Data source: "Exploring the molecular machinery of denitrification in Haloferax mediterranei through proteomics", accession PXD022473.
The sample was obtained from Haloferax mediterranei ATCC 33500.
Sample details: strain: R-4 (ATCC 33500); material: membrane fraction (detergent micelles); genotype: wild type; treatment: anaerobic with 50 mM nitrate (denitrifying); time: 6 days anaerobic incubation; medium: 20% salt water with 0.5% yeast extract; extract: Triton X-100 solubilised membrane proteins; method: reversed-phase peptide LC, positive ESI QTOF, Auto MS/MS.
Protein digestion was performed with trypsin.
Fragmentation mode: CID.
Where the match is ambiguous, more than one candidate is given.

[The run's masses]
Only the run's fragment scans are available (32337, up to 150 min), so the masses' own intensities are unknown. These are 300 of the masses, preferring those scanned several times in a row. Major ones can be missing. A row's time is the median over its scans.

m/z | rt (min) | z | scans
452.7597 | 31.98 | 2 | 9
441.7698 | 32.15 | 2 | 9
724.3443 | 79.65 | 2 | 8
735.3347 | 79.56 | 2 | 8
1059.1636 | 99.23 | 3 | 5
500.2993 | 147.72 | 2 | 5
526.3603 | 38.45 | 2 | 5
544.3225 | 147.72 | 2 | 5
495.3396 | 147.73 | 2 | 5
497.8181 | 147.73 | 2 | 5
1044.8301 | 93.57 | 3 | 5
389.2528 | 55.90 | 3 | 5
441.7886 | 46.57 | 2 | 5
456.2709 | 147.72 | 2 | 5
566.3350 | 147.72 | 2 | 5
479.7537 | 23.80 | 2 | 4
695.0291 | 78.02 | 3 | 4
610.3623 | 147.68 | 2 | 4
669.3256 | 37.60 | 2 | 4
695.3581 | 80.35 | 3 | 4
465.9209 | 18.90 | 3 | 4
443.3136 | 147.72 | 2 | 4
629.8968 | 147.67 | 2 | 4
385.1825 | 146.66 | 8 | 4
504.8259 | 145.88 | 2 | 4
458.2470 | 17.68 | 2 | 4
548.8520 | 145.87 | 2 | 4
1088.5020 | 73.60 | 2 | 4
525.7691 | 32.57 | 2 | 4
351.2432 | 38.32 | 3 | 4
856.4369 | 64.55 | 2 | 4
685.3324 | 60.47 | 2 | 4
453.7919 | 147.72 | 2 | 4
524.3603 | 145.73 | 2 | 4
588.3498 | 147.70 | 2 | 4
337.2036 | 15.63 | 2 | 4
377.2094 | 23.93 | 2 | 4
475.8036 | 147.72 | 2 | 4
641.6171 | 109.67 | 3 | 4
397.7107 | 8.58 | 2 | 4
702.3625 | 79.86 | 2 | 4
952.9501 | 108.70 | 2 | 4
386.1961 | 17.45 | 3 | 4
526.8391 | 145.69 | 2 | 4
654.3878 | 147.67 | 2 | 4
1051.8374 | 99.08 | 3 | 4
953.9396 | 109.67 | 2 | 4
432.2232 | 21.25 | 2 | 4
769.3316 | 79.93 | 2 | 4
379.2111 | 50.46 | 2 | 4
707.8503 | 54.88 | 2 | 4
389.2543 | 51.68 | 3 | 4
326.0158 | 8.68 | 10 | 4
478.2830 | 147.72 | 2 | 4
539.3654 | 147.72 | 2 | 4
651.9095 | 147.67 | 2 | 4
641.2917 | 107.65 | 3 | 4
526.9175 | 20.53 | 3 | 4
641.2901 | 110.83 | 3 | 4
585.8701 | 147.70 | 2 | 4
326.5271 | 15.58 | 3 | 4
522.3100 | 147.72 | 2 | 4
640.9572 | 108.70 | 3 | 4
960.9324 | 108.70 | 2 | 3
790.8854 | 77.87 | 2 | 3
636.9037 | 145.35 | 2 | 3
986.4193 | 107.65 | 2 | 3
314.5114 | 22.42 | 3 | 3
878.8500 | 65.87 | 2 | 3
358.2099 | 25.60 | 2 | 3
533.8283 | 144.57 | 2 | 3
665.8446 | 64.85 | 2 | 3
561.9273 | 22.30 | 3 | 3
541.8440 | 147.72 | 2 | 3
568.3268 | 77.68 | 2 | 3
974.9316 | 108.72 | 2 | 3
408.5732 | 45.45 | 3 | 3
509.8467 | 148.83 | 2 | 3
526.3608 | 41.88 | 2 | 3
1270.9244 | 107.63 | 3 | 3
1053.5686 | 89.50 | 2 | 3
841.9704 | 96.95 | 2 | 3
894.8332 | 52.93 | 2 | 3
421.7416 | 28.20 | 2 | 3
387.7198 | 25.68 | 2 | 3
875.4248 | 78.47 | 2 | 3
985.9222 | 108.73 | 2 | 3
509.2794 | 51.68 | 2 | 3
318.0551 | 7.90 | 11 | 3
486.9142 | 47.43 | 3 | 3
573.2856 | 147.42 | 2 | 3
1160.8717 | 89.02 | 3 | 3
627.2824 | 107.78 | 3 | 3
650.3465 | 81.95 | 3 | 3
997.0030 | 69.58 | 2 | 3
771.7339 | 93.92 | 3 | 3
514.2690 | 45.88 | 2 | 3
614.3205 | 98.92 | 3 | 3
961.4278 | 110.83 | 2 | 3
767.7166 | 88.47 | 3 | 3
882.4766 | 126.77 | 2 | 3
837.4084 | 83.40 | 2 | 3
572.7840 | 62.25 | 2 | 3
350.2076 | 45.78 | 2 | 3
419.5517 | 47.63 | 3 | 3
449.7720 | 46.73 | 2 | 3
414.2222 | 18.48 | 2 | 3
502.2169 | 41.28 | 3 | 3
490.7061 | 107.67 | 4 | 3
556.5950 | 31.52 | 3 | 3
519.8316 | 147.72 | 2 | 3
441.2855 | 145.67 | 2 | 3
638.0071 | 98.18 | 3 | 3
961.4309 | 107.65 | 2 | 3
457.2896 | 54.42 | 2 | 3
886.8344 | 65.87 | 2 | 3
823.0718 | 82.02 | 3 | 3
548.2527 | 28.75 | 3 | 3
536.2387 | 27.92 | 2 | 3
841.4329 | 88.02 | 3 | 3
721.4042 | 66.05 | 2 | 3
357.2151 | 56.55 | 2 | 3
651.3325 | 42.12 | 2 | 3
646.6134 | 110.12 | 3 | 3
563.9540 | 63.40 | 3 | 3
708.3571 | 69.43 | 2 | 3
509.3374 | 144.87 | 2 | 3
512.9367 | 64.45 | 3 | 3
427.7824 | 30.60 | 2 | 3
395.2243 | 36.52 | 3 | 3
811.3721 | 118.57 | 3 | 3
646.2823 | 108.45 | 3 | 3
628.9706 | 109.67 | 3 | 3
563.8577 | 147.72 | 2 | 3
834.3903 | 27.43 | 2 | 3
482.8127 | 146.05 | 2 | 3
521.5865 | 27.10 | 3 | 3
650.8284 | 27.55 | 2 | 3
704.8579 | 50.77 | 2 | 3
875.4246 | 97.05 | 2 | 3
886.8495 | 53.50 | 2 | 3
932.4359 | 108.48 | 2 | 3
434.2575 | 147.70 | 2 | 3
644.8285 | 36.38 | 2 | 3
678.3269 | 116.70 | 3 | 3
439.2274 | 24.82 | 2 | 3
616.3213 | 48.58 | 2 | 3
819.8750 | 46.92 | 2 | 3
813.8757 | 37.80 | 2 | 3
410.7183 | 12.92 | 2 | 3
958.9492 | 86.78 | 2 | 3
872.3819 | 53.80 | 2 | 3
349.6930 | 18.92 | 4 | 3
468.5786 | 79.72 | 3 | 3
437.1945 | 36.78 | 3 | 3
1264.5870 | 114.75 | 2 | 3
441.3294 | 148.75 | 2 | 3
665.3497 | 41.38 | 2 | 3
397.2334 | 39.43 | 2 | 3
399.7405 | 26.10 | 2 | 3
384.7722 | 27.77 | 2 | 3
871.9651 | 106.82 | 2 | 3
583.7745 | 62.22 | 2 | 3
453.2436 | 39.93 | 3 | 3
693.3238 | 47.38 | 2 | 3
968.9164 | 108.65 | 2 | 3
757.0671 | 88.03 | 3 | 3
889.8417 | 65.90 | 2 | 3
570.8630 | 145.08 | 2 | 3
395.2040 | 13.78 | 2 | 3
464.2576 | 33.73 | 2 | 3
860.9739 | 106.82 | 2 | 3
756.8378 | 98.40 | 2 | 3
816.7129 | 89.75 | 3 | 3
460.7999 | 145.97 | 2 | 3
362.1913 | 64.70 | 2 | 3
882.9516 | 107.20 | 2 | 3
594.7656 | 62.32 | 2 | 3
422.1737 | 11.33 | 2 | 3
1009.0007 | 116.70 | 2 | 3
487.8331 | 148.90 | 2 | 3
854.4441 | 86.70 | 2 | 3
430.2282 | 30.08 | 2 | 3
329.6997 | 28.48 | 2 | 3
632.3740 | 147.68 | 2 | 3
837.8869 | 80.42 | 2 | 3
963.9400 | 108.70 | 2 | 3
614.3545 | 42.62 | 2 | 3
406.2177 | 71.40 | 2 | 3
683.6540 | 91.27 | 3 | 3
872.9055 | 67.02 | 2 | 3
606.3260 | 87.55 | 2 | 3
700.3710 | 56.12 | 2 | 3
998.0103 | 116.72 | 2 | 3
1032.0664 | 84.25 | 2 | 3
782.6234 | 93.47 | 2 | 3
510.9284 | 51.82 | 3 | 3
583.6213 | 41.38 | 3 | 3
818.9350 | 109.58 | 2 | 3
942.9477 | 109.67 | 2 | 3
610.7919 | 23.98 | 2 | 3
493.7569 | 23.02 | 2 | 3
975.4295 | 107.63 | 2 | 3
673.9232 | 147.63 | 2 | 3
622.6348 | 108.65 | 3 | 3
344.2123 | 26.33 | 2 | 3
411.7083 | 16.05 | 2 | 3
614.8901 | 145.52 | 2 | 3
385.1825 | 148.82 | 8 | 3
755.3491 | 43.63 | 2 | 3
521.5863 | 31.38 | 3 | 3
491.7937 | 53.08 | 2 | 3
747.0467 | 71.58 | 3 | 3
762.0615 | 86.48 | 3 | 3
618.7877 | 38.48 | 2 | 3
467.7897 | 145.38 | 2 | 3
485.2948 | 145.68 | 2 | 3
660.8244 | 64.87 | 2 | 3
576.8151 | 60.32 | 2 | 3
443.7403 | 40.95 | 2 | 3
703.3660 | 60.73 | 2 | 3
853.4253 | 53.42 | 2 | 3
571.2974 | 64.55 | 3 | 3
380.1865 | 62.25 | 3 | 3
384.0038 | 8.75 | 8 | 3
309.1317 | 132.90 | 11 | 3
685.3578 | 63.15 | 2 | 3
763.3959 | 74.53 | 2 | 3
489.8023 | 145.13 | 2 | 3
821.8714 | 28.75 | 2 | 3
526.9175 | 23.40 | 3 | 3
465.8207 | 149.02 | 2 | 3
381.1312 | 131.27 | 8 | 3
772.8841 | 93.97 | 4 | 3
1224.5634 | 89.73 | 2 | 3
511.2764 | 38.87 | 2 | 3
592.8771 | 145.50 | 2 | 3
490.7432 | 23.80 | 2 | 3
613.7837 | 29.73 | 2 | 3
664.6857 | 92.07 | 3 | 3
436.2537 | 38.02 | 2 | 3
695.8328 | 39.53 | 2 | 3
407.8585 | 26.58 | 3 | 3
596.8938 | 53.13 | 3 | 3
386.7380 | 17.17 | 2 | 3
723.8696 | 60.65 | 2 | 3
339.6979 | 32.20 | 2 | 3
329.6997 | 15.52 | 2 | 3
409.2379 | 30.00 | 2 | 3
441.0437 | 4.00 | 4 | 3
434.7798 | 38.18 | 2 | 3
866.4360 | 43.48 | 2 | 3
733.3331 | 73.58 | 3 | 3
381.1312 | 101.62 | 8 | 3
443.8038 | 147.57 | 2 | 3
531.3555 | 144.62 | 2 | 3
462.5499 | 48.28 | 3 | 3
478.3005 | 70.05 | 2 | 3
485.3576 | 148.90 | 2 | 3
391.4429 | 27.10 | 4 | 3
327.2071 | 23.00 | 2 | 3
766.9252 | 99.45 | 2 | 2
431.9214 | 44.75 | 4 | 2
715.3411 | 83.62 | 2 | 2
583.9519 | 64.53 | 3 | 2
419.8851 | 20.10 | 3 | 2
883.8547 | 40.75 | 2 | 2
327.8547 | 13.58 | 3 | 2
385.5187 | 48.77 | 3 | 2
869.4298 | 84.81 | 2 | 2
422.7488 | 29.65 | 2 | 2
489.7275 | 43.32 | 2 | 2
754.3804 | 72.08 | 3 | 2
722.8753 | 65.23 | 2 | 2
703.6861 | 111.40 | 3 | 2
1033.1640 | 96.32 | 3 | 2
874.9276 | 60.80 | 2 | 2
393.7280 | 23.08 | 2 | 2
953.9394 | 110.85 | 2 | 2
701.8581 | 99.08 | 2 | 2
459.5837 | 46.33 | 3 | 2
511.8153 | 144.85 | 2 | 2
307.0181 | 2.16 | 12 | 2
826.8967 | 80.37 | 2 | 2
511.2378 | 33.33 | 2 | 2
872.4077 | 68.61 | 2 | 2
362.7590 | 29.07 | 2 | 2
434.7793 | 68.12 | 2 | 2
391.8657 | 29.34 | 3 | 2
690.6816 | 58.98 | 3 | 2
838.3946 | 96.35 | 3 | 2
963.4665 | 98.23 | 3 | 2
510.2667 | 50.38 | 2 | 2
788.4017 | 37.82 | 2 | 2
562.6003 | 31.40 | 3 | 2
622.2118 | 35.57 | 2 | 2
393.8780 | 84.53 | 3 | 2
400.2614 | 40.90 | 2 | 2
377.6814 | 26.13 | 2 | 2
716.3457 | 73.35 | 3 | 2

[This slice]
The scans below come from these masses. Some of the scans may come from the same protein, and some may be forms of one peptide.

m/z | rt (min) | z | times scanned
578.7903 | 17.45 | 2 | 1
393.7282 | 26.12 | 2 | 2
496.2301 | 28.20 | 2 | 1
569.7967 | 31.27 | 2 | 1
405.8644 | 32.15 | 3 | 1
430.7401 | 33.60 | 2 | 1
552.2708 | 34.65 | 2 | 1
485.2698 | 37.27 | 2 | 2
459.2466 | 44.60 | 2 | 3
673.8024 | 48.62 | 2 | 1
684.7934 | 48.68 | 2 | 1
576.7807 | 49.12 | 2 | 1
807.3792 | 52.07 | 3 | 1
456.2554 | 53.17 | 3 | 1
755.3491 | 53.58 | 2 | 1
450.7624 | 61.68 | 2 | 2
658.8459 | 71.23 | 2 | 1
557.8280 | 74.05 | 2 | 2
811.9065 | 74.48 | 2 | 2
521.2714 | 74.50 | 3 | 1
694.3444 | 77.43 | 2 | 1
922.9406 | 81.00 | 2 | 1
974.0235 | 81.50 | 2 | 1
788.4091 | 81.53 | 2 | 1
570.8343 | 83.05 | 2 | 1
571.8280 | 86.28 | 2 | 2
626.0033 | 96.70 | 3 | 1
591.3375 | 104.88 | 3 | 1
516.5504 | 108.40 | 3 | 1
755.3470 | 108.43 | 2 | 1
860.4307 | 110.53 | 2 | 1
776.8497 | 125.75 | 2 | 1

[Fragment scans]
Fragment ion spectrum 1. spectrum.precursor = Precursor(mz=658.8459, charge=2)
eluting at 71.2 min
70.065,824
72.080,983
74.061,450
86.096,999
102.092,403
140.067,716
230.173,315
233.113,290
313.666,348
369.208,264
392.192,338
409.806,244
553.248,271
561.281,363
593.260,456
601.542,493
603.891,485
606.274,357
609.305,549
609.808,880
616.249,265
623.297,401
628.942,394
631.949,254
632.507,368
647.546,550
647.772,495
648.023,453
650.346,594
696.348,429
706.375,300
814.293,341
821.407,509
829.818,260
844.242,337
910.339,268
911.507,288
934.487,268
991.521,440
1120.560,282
Interpretation: VPEGLFAEDLAR [fairly confident]
From: ATPase (BM92_07330, M0J3N3)
Fragment assignments:
821.41  y7
934.49  y8
991.52  y9
1120.56  y10
609.31  y11²⁺
70.07  imm(P)
72.08  imm(V)
86.10  imm(L/I)

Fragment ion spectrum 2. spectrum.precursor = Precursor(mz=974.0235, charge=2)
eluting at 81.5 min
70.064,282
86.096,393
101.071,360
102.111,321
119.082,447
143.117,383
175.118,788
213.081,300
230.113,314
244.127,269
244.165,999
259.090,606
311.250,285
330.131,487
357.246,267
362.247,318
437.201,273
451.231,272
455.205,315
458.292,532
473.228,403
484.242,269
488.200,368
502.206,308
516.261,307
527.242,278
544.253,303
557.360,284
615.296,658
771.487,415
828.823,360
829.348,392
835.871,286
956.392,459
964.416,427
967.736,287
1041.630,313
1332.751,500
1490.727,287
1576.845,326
Interpretation: EEITAAYQNGVLTVTLPK [confident]
From: Heat-shock protein Hsp20 (hsp20, I3R1P1)
Fragment assignments:
244.17  y2
357.25  y3
458.29  y4
557.36  y5
771.49  y7
1041.63  y10
1332.75  y12
259.09  b2
473.23  b4
544.25  b5
615.30  b6
455.21  b4-H2O
516.26  a5
244.13  internal TAA
70.06  imm(P)
86.10  imm(L/I)
101.07  imm(Q)

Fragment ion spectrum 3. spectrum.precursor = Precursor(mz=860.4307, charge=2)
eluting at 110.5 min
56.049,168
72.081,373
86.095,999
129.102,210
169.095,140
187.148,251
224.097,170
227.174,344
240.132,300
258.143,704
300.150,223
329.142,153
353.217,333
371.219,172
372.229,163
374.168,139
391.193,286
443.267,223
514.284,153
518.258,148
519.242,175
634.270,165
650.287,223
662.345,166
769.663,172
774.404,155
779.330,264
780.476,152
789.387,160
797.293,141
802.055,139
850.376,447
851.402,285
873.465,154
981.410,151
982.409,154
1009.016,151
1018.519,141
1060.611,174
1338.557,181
Interpretation: no confident match

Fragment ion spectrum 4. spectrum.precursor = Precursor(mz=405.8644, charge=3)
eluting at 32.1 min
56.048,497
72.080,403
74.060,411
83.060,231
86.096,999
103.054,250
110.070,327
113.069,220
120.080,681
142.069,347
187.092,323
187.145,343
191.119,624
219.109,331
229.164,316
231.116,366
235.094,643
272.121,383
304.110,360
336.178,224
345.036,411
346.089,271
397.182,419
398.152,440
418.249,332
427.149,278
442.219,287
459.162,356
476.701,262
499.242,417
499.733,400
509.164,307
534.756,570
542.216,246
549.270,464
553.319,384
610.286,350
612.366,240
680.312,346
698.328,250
Interpretation: FADDDVVAHAR [doubtful]
From: Uncharacterized protein (HFX_6397, I3RBA7), if the peptide is right
Fragment assignments:
553.32  y5
499.24  y9²⁺
534.76  y10²⁺
219.11  b2
191.12  a2
346.09  internal DDD
72.08  imm(V)
110.07  imm(H)
120.08  imm(F)

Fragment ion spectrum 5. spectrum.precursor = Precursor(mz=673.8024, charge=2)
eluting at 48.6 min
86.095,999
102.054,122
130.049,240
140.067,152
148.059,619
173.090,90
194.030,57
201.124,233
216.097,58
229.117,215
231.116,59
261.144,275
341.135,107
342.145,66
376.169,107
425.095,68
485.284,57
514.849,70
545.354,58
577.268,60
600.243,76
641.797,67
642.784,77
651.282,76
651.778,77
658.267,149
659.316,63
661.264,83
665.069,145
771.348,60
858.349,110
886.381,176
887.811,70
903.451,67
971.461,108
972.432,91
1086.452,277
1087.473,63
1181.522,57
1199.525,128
Interpretation: AEPGADSTEIDIE [fairly confident]
From: Heat-shock protein Hsp20 (hsp20, I3R1P1)
Fragment assignments:
148.06  y1
261.14  y2
376.17  y3
858.35  b9
1086.45  b11
1199.53  b12
130.05  y1-H2O
1181.52  b12-H2O
173.09  a2
201.12  internal ID-CO
229.12  internal ID
86.10  imm(L/I)
102.05  imm(E)

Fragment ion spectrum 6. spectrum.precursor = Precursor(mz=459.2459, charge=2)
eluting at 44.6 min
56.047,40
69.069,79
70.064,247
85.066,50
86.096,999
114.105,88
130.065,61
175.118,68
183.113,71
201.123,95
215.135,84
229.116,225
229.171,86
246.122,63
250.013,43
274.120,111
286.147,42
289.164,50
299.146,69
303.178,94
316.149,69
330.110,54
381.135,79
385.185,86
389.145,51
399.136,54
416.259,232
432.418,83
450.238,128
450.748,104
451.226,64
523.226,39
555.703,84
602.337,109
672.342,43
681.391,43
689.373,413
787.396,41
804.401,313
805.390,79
Interpretation: IDSWLQR [confident]
From: Uncharacterized protein (HFX_2180, I3R6K9)
Fragment assignments:
175.12  y1
303.18  y2
416.26  y3
602.34  y4
689.37  y5
804.40  y6
229.12  b2
316.15  b3
286.15  y2-NH3
672.34  y5-NH3
201.12  a2
450.24  parent-H2O²⁺
246.12  internal SW-CO
274.12  internal SW
389.15  internal DSW
86.10  imm(L/I)

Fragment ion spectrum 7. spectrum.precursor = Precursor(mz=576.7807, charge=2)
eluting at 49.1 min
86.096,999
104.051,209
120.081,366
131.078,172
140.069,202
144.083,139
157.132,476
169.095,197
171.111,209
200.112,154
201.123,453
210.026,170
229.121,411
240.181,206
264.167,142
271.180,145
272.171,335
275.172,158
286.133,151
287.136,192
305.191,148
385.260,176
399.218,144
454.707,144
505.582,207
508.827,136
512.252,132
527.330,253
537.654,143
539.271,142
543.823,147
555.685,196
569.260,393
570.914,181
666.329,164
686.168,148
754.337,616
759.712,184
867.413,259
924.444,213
Interpretation: DLGLSEYEAR [fairly confident]
From: Transcription regulator (HFX_2358, I3R735)
Fragment assignments:
754.34  y6
867.41  y7
924.44  y8
229.12  b2
399.22  b4
201.12  a2
86.10  imm(L/I)

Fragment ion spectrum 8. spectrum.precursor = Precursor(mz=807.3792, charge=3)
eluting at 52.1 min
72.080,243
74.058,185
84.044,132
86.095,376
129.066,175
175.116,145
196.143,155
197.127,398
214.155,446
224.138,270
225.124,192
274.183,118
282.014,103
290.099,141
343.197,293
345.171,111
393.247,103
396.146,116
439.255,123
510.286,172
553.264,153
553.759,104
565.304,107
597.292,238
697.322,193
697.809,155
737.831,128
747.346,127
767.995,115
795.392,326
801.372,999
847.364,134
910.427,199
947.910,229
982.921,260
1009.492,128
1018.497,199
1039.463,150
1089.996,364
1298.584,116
Interpretation: QLTIAAEHEESSDVDTEQYVR [confident]
From: Heat-shock protein Hsp20 (hsp20, I3R1P1)
Fragment assignments:
175.12  y1
274.18  y2
565.30  y4
795.39  y6
910.43  y7
1009.49  y8
1298.58  y11
847.36  y14²⁺
982.92  y17²⁺
1039.46  y18²⁺
1090.00  y19²⁺
343.20  b3
553.76  y9-H2O²⁺
224.14  b2-H2O
225.12  b2-NH3
439.26  b4-NH3
510.29  b5-NH3
553.26  b10-NH3²⁺
697.32  b13-H2O²⁺
697.81  b13-NH3²⁺
747.35  b14-NH3²⁺
214.16  a2
801.37  parent-H2O³⁺
290.10  internal SSD
396.15  internal EHE
72.08  imm(V)
74.06  imm(T)
84.04  imm(E-H2O)
86.10  imm(L/I)

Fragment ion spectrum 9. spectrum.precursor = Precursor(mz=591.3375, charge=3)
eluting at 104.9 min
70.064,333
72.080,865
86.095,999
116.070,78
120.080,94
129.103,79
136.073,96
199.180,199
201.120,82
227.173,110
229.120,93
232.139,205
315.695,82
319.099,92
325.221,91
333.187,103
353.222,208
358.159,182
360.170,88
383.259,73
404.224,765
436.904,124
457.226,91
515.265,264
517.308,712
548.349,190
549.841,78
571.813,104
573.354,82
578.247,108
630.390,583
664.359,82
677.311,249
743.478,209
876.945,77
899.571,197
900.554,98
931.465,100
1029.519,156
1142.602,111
Interpretation: VEEVGYPVGVLLLATGR [confident]
From: Uncharacterized protein (HFX_2180, I3R6K9)
Fragment assignments:
232.14  y2
333.19  y3
404.22  y4
517.31  y5
630.39  y6
315.70  y6²⁺
743.48  y7
899.57  y9
548.35  y11²⁺
229.12  b2
358.16  b3
457.23  b4
677.31  b6
1029.52  b10
1142.60  b11
201.12  a2
199.18  internal LL-CO
227.17  internal LL
70.06  imm(P)
72.08  imm(V)
86.10  imm(L/I)
136.07  imm(Y)

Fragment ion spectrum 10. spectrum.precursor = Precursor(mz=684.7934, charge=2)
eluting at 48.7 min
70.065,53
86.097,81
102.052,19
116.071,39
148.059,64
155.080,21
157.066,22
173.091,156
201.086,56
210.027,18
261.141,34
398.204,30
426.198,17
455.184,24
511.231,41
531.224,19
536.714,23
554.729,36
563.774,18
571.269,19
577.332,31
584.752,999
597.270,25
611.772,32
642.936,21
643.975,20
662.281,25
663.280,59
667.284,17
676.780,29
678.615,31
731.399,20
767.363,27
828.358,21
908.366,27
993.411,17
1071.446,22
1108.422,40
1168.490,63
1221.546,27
Compared with scan 5, the neutral mass is about 21.98 Da heavier. Recurring here: scan 5's y1 and y2. Moved by the same mass: scan 5's b11 to 1108.42.
Interpretation: AEPGADSTEIDIE plus a sodium ion in place of a proton (+21.982 Da), site not determined [fairly confident]
From: Heat-shock protein Hsp20 (hsp20, I3R1P1)
Fragment assignments:
148.06  y1
261.14  y2
828.36  y7
1071.45  y10
1168.49  y11
201.09  b2
426.20  b5
993.41  b10
1108.42  b11
1221.55  b12
173.09  a2
398.20  a5
70.07  imm(P)
86.10  imm(L/I)

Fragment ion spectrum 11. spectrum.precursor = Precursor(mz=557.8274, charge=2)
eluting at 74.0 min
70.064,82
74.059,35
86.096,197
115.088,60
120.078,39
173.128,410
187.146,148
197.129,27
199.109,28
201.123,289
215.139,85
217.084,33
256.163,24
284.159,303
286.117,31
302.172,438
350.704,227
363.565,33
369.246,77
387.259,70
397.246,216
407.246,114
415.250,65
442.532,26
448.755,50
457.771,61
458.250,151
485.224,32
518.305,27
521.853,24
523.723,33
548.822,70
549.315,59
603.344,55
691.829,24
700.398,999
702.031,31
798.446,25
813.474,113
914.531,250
Interpretation: SLTLPTDVLR [fairly confident]
From: Heat-shock protein Hsp20 (hsp20, I3R1P1)
Fragment assignments:
603.34  y5
700.40  y6
350.70  y6²⁺
813.47  y7
407.25  y7²⁺
914.53  y8
457.77  y8²⁺
201.12  b2
302.17  b3
415.25  b4
448.76  y8-H2O²⁺
284.16  b3-H2O
397.25  b4-H2O
173.13  a2
387.26  a4
548.82  parent-H2O²⁺
549.32  parent-NH3²⁺
187.15  internal LT-CO
197.13  internal LT-H2O
199.11  internal PT
215.14  internal LT
217.08  internal TD
70.06  imm(P)
86.10  imm(L/I)

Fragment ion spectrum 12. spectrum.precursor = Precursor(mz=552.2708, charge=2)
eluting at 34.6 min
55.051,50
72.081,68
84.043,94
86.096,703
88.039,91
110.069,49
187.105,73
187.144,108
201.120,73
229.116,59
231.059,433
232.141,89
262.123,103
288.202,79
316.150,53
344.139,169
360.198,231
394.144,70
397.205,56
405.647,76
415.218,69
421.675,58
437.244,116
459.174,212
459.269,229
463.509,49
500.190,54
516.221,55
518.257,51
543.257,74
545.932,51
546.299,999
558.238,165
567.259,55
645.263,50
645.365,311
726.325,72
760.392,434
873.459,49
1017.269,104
Interpretation: DDLDVSVQGR [confident]
From: Heat-shock protein Hsp20 (hsp20, I3R1P1)
Fragment assignments:
232.14  y2
360.20  y3
459.27  y4
546.30  y5
645.37  y6
760.39  y7
437.24  y8²⁺
231.06  b2
344.14  b3
459.17  b4
558.24  b5
645.26  b6
726.33  b7-H2O
88.04  a1
316.15  a3
543.26  parent-H2O²⁺
229.12  internal DL
415.22  internal LDVS
72.08  imm(V)
84.04  imm(Q-NH3)
86.10  imm(L/I)

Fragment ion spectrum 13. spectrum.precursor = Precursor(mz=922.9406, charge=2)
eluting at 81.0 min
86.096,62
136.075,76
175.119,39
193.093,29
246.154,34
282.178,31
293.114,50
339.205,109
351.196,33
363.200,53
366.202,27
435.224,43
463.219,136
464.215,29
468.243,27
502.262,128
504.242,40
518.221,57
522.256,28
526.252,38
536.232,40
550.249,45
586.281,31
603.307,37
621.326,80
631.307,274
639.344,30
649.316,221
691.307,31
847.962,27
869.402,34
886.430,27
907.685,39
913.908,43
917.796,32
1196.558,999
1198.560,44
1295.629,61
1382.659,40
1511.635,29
Interpretation: LGYESVPMVDDLYSTR [confident]
From: Uncharacterized protein (HFX_2180, I3R6K9)
Fragment assignments:
175.12  y1
363.20  y3
639.34  y5
869.40  y7
1196.56  y10
1295.63  y11
1382.66  y12
463.22  b4
550.25  b5
649.32  b6
631.31  b6-H2O
435.22  a4
522.26  a5
621.33  a6
293.11  internal YE
86.10  imm(L/I)
136.08  imm(Y)

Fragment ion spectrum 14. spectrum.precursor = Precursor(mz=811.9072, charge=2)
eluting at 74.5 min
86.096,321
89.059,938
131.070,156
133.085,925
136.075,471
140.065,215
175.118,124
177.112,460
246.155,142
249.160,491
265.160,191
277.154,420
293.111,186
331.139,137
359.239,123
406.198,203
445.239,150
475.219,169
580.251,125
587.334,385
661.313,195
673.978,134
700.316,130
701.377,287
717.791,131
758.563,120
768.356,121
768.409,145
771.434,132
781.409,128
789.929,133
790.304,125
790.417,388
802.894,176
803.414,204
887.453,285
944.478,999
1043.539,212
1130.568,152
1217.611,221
Interpretation: LYESSVGWNPMLAR [confident]
From: Uncharacterized protein (HFX_2180, I3R6K9)
Fragment assignments:
175.12  y1
246.16  y2
359.24  y3
587.33  y5
701.38  y6
887.45  y7
944.48  y8
1043.54  y9
1130.57  y10
1217.61  y11
277.15  b2
406.20  b3
580.25  b5
475.22  b4-H2O
661.31  b6-H2O
249.16  a2
802.89  parent-H2O²⁺
293.11  internal YE
86.10  imm(L/I)
136.08  imm(Y)

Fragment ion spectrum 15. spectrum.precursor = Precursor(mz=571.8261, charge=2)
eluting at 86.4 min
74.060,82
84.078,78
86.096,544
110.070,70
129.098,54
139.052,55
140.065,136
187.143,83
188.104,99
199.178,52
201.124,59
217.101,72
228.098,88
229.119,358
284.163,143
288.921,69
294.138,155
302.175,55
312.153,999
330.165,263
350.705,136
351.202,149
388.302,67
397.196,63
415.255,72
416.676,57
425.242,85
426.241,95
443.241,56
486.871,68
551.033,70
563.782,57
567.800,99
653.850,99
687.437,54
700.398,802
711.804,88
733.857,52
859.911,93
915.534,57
Interpretation: S(+27.99)LTLPTDVLR [doubtful] / (+27.99)-SLTLPTDVLR [doubtful]
From: Heat-shock protein Hsp20 (hsp20, I3R1P1), if the peptide is right
Fragment assignments for the leading candidate:
302.18  y5²⁺
700.40  y6
350.71  y6²⁺
229.12  b2
330.17  b3
443.24  b4
312.15  b3-H2O
425.24  b4-H2O
201.12  a2
415.26  a4
74.06  imm(T)
86.10  imm(L/I)

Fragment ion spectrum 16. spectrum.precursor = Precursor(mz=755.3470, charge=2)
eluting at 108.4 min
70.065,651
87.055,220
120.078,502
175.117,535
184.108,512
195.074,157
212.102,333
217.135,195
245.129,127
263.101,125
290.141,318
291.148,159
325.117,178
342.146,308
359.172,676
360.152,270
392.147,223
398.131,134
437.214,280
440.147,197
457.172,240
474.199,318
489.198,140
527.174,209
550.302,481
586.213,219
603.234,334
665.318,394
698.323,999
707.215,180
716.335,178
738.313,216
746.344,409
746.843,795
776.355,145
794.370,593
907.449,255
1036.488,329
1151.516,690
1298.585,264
Interpretation: NPFDEIEDLFDR [confident]
From: Heat-shock protein Hsp20 (hsp20, I3R1P1)
Fragment assignments:
175.12  y1
290.14  y2
437.21  y3
550.30  y4
665.32  y5
794.37  y6
907.45  y7
1036.49  y8
1151.52  y9
1298.59  y10
698.32  y11²⁺
212.10  b2
359.17  b3
474.20  b4
603.23  b5
716.34  b6
776.36  y6-H2O
195.07  b2-NH3
342.15  b3-NH3
457.17  b4-NH3
586.21  b5-NH3
87.06  a1
184.11  a2
746.34  parent-H2O²⁺
746.84  parent-NH3²⁺
217.14  internal PF-CO
245.13  internal PF
263.10  internal FD
360.15  internal PFD
392.15  internal FDE
489.20  internal PFDE
70.07  imm(P)
120.08  imm(F)

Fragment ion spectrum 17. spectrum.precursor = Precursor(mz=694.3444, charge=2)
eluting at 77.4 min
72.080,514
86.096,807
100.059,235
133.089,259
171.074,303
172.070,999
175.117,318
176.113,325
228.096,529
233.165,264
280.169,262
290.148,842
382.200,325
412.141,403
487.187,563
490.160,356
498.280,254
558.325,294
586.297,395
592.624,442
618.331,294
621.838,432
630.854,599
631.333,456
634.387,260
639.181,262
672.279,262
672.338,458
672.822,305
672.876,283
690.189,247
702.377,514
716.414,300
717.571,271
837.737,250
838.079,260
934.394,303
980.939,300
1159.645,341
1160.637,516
Interpretation: unknown

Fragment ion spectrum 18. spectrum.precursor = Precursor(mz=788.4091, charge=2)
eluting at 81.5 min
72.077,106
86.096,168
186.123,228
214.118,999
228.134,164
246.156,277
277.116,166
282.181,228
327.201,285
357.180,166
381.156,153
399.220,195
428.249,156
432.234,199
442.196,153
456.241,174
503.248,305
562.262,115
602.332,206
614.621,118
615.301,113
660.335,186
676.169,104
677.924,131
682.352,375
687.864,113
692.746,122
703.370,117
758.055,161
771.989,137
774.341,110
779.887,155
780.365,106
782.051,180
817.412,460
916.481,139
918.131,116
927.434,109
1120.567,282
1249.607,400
Interpretation: VNIEGFVNTVEQAR [confident]
From: NAD-dependent epimerase/dehydratase family protein (galE, I3R6G8)
Fragment assignments:
246.16  y2
503.25  y4
602.33  y5
703.37  y6
817.41  y7
916.48  y8
1120.57  y10
1249.61  y11
214.12  b2
327.20  b3
456.24  b4
660.34  b6
357.18  y3-NH3
186.12  a2
428.25  a4
779.89  parent-NH3²⁺
228.13  internal NI
86.10  imm(L/I)

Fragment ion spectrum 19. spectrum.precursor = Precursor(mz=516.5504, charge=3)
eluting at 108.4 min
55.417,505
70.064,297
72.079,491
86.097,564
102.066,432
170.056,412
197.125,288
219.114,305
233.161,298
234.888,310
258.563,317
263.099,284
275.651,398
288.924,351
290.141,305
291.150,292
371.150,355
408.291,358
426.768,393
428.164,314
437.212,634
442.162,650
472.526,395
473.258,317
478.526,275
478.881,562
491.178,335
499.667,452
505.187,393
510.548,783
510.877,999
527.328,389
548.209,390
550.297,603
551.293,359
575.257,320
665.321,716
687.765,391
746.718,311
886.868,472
Interpretation: NPFDEIEDLFDR and a calcium ion in place of two protons (+37.947 Da), position not fixed by the fragments [tentative]
From: Heat-shock protein Hsp20 (hsp20, I3R1P1), if the peptide is right
Fragment assignments:
290.14  y2
437.21  y3
219.11  y3²⁺
550.30  y4
275.65  y4²⁺
665.32  y5
510.55  parent-H2O³⁺
510.88  parent-NH3³⁺
70.06  imm(P)
86.10  imm(L/I)

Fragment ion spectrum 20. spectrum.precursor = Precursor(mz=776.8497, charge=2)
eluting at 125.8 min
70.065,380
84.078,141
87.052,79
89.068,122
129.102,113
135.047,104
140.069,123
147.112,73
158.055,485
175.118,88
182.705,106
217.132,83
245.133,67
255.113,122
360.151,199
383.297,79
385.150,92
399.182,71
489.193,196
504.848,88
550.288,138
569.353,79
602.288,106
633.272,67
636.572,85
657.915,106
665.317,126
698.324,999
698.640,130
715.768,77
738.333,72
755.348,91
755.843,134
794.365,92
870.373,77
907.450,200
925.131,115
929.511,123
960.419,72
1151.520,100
Relative to scan 16, the neutral mass is about 43.01 Da heavier. Shared peaks include that scan's y1, y4, y5, y6, y7, y9 and y11²⁺. Shifted by that mass: scan 16's b2 to 255.11.
Interpretation: (+43.01)-NPFDEIEDLFDR [fairly confident]
From: Heat-shock protein Hsp20 (hsp20, I3R1P1)
Fragment assignments:
175.12  y1
550.29  y4
665.32  y5
794.37  y6
907.45  y7
1151.52  y9
698.32  y11²⁺
158.06  b1
255.11  b2
385.15  b3-NH3
870.37  b7-H2O
360.15  internal PFD
489.19  internal PFDE
70.07  imm(P)

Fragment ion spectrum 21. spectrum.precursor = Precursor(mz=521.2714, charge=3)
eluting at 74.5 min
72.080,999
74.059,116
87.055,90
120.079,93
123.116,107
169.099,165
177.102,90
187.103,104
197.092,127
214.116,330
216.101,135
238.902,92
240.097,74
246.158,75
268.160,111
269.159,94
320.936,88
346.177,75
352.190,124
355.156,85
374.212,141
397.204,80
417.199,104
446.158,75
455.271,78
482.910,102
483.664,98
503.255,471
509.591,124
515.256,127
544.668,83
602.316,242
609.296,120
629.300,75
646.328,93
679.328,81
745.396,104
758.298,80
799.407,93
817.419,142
Interpretation: VNVEGFVNTVEQAR [confident]
From: a variant or close relative of NAD-dependent epimerase/dehydratase family protein (galE, I3R6G8)
Fragment assignments:
246.16  y2
374.21  y3
503.26  y4
602.32  y5
352.19  y6²⁺
817.42  y7
214.12  b2
646.33  b6
745.40  b7
799.41  y7-H2O
197.09  b2-NH3
629.30  b6-NH3
72.08  imm(V)
74.06  imm(T)
87.06  imm(N)
120.08  imm(F)

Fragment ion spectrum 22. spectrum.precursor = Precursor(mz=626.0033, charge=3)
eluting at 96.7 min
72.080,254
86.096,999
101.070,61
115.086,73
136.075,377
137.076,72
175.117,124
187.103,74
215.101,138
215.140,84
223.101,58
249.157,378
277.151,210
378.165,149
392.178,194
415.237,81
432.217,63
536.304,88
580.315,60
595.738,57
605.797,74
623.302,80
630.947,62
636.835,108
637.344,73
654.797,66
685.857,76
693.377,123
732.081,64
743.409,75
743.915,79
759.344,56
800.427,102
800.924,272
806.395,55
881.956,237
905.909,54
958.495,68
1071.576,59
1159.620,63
Interpretation: IYDVLNSLEQYHLIR [confident]
From: Transcription regulator (HFX_2358, I3R735)
Fragment assignments:
175.12  y1
415.24  y6²⁺
958.50  y7
1071.58  y8
536.30  y8²⁺
636.84  y10²⁺
693.38  y11²⁺
800.43  y13²⁺
881.96  y14²⁺
277.15  b2
392.18  b3
249.16  a2
215.10  internal DV
378.17  internal YDV
72.08  imm(V)
86.10  imm(L/I)
101.07  imm(Q)
136.08  imm(Y)
137.08  imm(Y)+i

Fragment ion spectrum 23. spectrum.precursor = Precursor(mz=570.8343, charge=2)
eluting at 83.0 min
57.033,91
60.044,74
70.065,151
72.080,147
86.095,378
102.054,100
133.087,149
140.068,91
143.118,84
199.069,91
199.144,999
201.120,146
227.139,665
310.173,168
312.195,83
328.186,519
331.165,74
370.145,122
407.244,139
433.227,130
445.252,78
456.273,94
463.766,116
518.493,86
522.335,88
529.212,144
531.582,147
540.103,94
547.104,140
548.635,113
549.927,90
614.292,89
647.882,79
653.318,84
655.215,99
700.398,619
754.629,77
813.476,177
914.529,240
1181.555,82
Interpretation: (+26.02)-SLTLPTDVLR [doubtful]
From: Heat-shock protein Hsp20 (hsp20, I3R1P1), if the peptide is right
Fragment assignments:
700.40  y6
813.48  y7
407.24  y7²⁺
914.53  y8
227.14  b2
328.19  b3
310.17  b3-H2O
199.14  a2
60.04  imm(S)
70.07  imm(P)
72.08  imm(V)
86.10  imm(L/I)

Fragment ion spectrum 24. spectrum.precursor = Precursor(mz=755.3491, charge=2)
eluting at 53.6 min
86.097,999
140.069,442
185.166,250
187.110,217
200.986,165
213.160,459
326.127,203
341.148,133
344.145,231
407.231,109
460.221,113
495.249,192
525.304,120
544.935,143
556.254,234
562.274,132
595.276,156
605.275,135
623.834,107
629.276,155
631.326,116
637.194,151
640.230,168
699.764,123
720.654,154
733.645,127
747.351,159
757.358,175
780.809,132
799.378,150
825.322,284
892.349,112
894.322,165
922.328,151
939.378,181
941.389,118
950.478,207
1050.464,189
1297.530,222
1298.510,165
Interpretation: IVSC(+57.02)LDEHPPLDD [fairly confident]
From: Uncharacterized protein (HFX_6397, I3RBA7)
Fragment assignments:
556.25  y5
1050.46  y9
1297.53  y11
213.16  b2
460.22  b4
631.33  b11²⁺
344.15  y3-H2O
799.38  b7-H2O
185.17  a2
86.10  imm(L/I)

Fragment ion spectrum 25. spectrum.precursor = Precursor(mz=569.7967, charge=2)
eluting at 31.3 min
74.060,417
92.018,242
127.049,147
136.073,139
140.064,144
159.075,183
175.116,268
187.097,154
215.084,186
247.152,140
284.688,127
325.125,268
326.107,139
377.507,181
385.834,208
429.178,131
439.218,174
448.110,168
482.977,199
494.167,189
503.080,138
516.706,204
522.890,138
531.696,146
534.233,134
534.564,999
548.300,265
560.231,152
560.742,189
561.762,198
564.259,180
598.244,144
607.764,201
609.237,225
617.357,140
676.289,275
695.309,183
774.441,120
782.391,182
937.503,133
Interpretation: unidentified

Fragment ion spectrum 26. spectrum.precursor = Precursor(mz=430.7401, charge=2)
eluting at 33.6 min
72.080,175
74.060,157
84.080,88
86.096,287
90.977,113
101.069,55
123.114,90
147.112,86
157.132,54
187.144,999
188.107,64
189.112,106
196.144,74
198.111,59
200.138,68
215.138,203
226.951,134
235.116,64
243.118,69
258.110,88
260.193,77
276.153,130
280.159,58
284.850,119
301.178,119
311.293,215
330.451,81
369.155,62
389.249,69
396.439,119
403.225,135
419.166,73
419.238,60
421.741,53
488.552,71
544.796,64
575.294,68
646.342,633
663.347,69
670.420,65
Interpretation: TLAADLEK [fairly confident]
From: Uncharacterized protein (HFX_1917, I3R5V4)
Fragment assignments:
147.11  y1
276.15  y2
575.29  y5
646.34  y6
215.14  b2
74.06  a1
187.14  a2
421.74  parent-H2O²⁺
84.08  imm(K-NH3)
86.10  imm(L/I)

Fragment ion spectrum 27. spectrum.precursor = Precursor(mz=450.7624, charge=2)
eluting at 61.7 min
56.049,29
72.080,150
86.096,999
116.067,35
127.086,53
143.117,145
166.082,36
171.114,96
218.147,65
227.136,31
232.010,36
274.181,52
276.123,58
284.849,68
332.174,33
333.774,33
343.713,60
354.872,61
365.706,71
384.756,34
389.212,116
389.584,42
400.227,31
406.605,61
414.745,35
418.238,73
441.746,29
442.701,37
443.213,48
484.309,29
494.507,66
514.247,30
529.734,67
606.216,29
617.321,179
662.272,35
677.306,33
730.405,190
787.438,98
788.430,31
Interpretation: LGIDIDVR [fairly confident]
From: ATPase (BM92_07330, M0J3N3)
Fragment assignments:
389.21  y3
617.32  y5
730.41  y6
365.71  y6²⁺
171.11  b2
143.12  a2
443.21  internal DIDV
72.08  imm(V)
86.10  imm(L/I)

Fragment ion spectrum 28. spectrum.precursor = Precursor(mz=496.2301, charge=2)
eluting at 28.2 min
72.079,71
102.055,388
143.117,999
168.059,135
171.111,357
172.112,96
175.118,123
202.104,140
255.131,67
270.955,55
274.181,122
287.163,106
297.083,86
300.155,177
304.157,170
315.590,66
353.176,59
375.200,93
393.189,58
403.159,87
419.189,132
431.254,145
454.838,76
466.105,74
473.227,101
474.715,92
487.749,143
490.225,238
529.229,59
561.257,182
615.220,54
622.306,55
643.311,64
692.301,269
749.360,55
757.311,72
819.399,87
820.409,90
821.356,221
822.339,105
Interpretation: GLEMAADER [confident]
From: NAD-dependent epimerase/dehydratase family protein (galE, I3R6G8)
Fragment assignments:
175.12  y1
304.16  y2
419.19  y3
490.23  y4
561.26  y5
692.30  y6
821.36  y7
171.11  b2
300.16  b3
143.12  a2
102.06  imm(E)

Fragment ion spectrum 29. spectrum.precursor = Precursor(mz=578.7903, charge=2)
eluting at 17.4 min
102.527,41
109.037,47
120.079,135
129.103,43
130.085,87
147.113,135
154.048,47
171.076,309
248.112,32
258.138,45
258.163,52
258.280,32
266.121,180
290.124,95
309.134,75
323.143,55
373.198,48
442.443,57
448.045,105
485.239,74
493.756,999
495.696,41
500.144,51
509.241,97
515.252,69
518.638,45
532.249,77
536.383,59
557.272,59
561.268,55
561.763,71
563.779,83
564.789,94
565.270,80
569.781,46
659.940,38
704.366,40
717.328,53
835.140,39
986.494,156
Interpretation: not identified

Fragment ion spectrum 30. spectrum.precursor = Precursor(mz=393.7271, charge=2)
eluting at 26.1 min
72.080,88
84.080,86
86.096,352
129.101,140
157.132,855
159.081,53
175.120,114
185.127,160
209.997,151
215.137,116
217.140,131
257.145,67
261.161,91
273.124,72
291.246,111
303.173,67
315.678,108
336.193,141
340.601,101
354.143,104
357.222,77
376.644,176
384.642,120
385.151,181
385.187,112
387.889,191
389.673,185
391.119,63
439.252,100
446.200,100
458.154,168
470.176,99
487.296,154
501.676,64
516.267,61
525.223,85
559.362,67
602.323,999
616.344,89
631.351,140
Interpretation: AIDALQR [fairly confident]
From: ATPase (BM92_07330, M0J3N3)
Fragment assignments:
175.12  y1
303.17  y2
487.30  y4
602.32  y5
185.13  b2
157.13  a2
86.10  imm(L/I)

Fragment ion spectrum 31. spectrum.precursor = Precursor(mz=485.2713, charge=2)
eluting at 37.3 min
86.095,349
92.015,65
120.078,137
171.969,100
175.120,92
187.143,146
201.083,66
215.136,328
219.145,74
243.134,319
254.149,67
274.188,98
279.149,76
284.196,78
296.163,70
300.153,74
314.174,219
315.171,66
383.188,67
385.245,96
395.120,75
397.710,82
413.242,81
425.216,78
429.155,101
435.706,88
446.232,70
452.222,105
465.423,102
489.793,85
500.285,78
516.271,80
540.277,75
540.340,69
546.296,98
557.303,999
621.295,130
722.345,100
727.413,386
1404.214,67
Interpretation: LEAVPADVR [confident]
From: Uncharacterized protein (HFX_6397, I3RBA7)
Fragment assignments:
175.12  y1
274.19  y2
557.30  y5
727.41  y7
243.13  b2
314.17  b3
413.24  b4
540.28  y5-NH3
296.16  b3-H2O
215.14  a2
385.25  a4
86.10  imm(L/I)

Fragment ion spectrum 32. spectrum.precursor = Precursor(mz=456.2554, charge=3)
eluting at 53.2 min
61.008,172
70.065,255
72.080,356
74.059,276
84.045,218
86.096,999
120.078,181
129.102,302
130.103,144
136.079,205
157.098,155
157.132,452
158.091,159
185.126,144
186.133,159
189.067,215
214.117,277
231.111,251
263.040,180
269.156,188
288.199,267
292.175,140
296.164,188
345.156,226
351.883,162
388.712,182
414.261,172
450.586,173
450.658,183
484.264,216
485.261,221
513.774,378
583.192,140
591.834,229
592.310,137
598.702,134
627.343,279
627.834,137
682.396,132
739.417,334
Interpretation: LAGVGMVGVVHATR [fairly confident]
From: ATPase (BM92_07330, M0J3N3)
Fragment assignments:
484.26  y4
682.40  y6
739.42  y7
485.26  y9²⁺
513.77  y10²⁺
591.83  y12²⁺
627.34  y13²⁺
185.13  b2
158.09  y1-NH3
157.13  a2
450.59  parent-NH3³⁺
129.10  internal GV-CO
157.10  internal GV
189.07  internal GM
214.12  internal GVG
345.16  internal GVGM
72.08  imm(V)
74.06  imm(T)
86.10  imm(L/I)

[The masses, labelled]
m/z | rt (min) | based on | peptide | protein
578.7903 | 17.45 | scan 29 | unknown | -
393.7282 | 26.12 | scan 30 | AIDALQR | ATPase (M0J3N3)
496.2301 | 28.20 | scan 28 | GLEMAADER | galE
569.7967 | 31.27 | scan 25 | unknown | -
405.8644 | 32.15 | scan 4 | FADDDVVAHAR (only a guess) | Uncharacterized protein (I3RBA7), if the peptide is right
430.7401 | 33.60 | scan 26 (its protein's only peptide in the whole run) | TLAADLEK | Uncharacterized protein (I3R5V4) (rests on one peptide)
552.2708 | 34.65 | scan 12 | DDLDVSVQGR | hsp20
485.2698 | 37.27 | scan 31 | LEAVPADVR | Uncharacterized protein (I3RBA7)
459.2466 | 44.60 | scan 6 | IDSWLQR | Uncharacterized protein (I3R6K9)
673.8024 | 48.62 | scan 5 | AEPGADSTEIDIE | hsp20
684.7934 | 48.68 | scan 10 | AEPGADSTEIDIE plus a sodium ion in place of a proton (+21.982 Da), site not determined | hsp20
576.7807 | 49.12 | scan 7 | DLGLSEYEAR | Transcription regulator (I3R735)
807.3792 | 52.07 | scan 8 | QLTIAAEHEESSDVDTEQYVR | hsp20
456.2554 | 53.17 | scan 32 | LAGVGMVGVVHATR | ATPase (M0J3N3)
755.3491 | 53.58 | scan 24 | IVSC(+57.02)LDEHPPLDD | Uncharacterized protein (I3RBA7)
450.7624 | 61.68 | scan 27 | LGIDIDVR | ATPase (M0J3N3)
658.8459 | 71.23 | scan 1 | VPEGLFAEDLAR | ATPase (M0J3N3)
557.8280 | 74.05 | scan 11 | SLTLPTDVLR | hsp20
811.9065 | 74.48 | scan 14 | LYESSVGWNPMLAR | Uncharacterized protein (I3R6K9)
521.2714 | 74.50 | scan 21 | VNVEGFVNTVEQAR | a variant or close relative of galE
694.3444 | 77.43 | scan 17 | unknown | -
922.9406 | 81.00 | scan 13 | LGYESVPMVDDLYSTR | Uncharacterized protein (I3R6K9)
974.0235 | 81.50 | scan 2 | EEITAAYQNGVLTVTLPK | hsp20
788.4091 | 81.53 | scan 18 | VNIEGFVNTVEQAR | galE
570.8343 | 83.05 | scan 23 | (+26.02)-SLTLPTDVLR (only a guess) | hsp20, if the peptide is right
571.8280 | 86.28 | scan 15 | S(+27.99)LTLPTDVLR (only a guess) | hsp20, if the peptide is right
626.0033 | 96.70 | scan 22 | IYDVLNSLEQYHLIR | Transcription regulator (I3R735)
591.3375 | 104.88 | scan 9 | VEEVGYPVGVLLLATGR | Uncharacterized protein (I3R6K9)
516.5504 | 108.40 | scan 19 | NPFDEIEDLFDR + a calcium ion in place of two protons (+37.947 Da) (site open) (only a guess) | hsp20, if the peptide is right
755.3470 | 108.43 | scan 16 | NPFDEIEDLFDR | hsp20
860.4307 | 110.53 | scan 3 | unknown | -
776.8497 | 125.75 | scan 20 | (+43.01)-NPFDEIEDLFDR | hsp20

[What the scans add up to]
- Scans 1, 27, 30 and 32: 4 peptides of ATPase (BM92_07330, M0J3N3). These scans cover residues 350-370, 407-418 and 515-522 of its 624 residues.
- Scans 2, 5, 8, 10, 11, 12, 16 and 20: 6 peptides of Heat-shock protein Hsp20 (hsp20, I3R1P1). These scans cover residues 4-15, 54-84 and 95-135 of its 135 residues. Scans 15, 19 and 23 may belong here too.
- Scans 6, 9, 13 and 14: 4 peptides of Uncharacterized protein (HFX_2180, I3R6K9). These scans cover residues 221-244, 274-287 and 356-371 of its 455 residues.
- Scans 7 and 22: 2 peptides of Transcription regulator (HFX_2358, I3R735). These scans cover residues 6-15 and 42-56 of its 267 residues.
- Scans 18, 21 and 28: 3 peptides of NAD-dependent epimerase/dehydratase family protein (galE, I3R6G8) or of its close relatives.
- Scans 24 and 31: 2 peptides of Uncharacterized protein (HFX_6397, I3RBA7). These scans cover residues 78-86 and 370-382 of its 382 residues. Scan 4 may belong here too.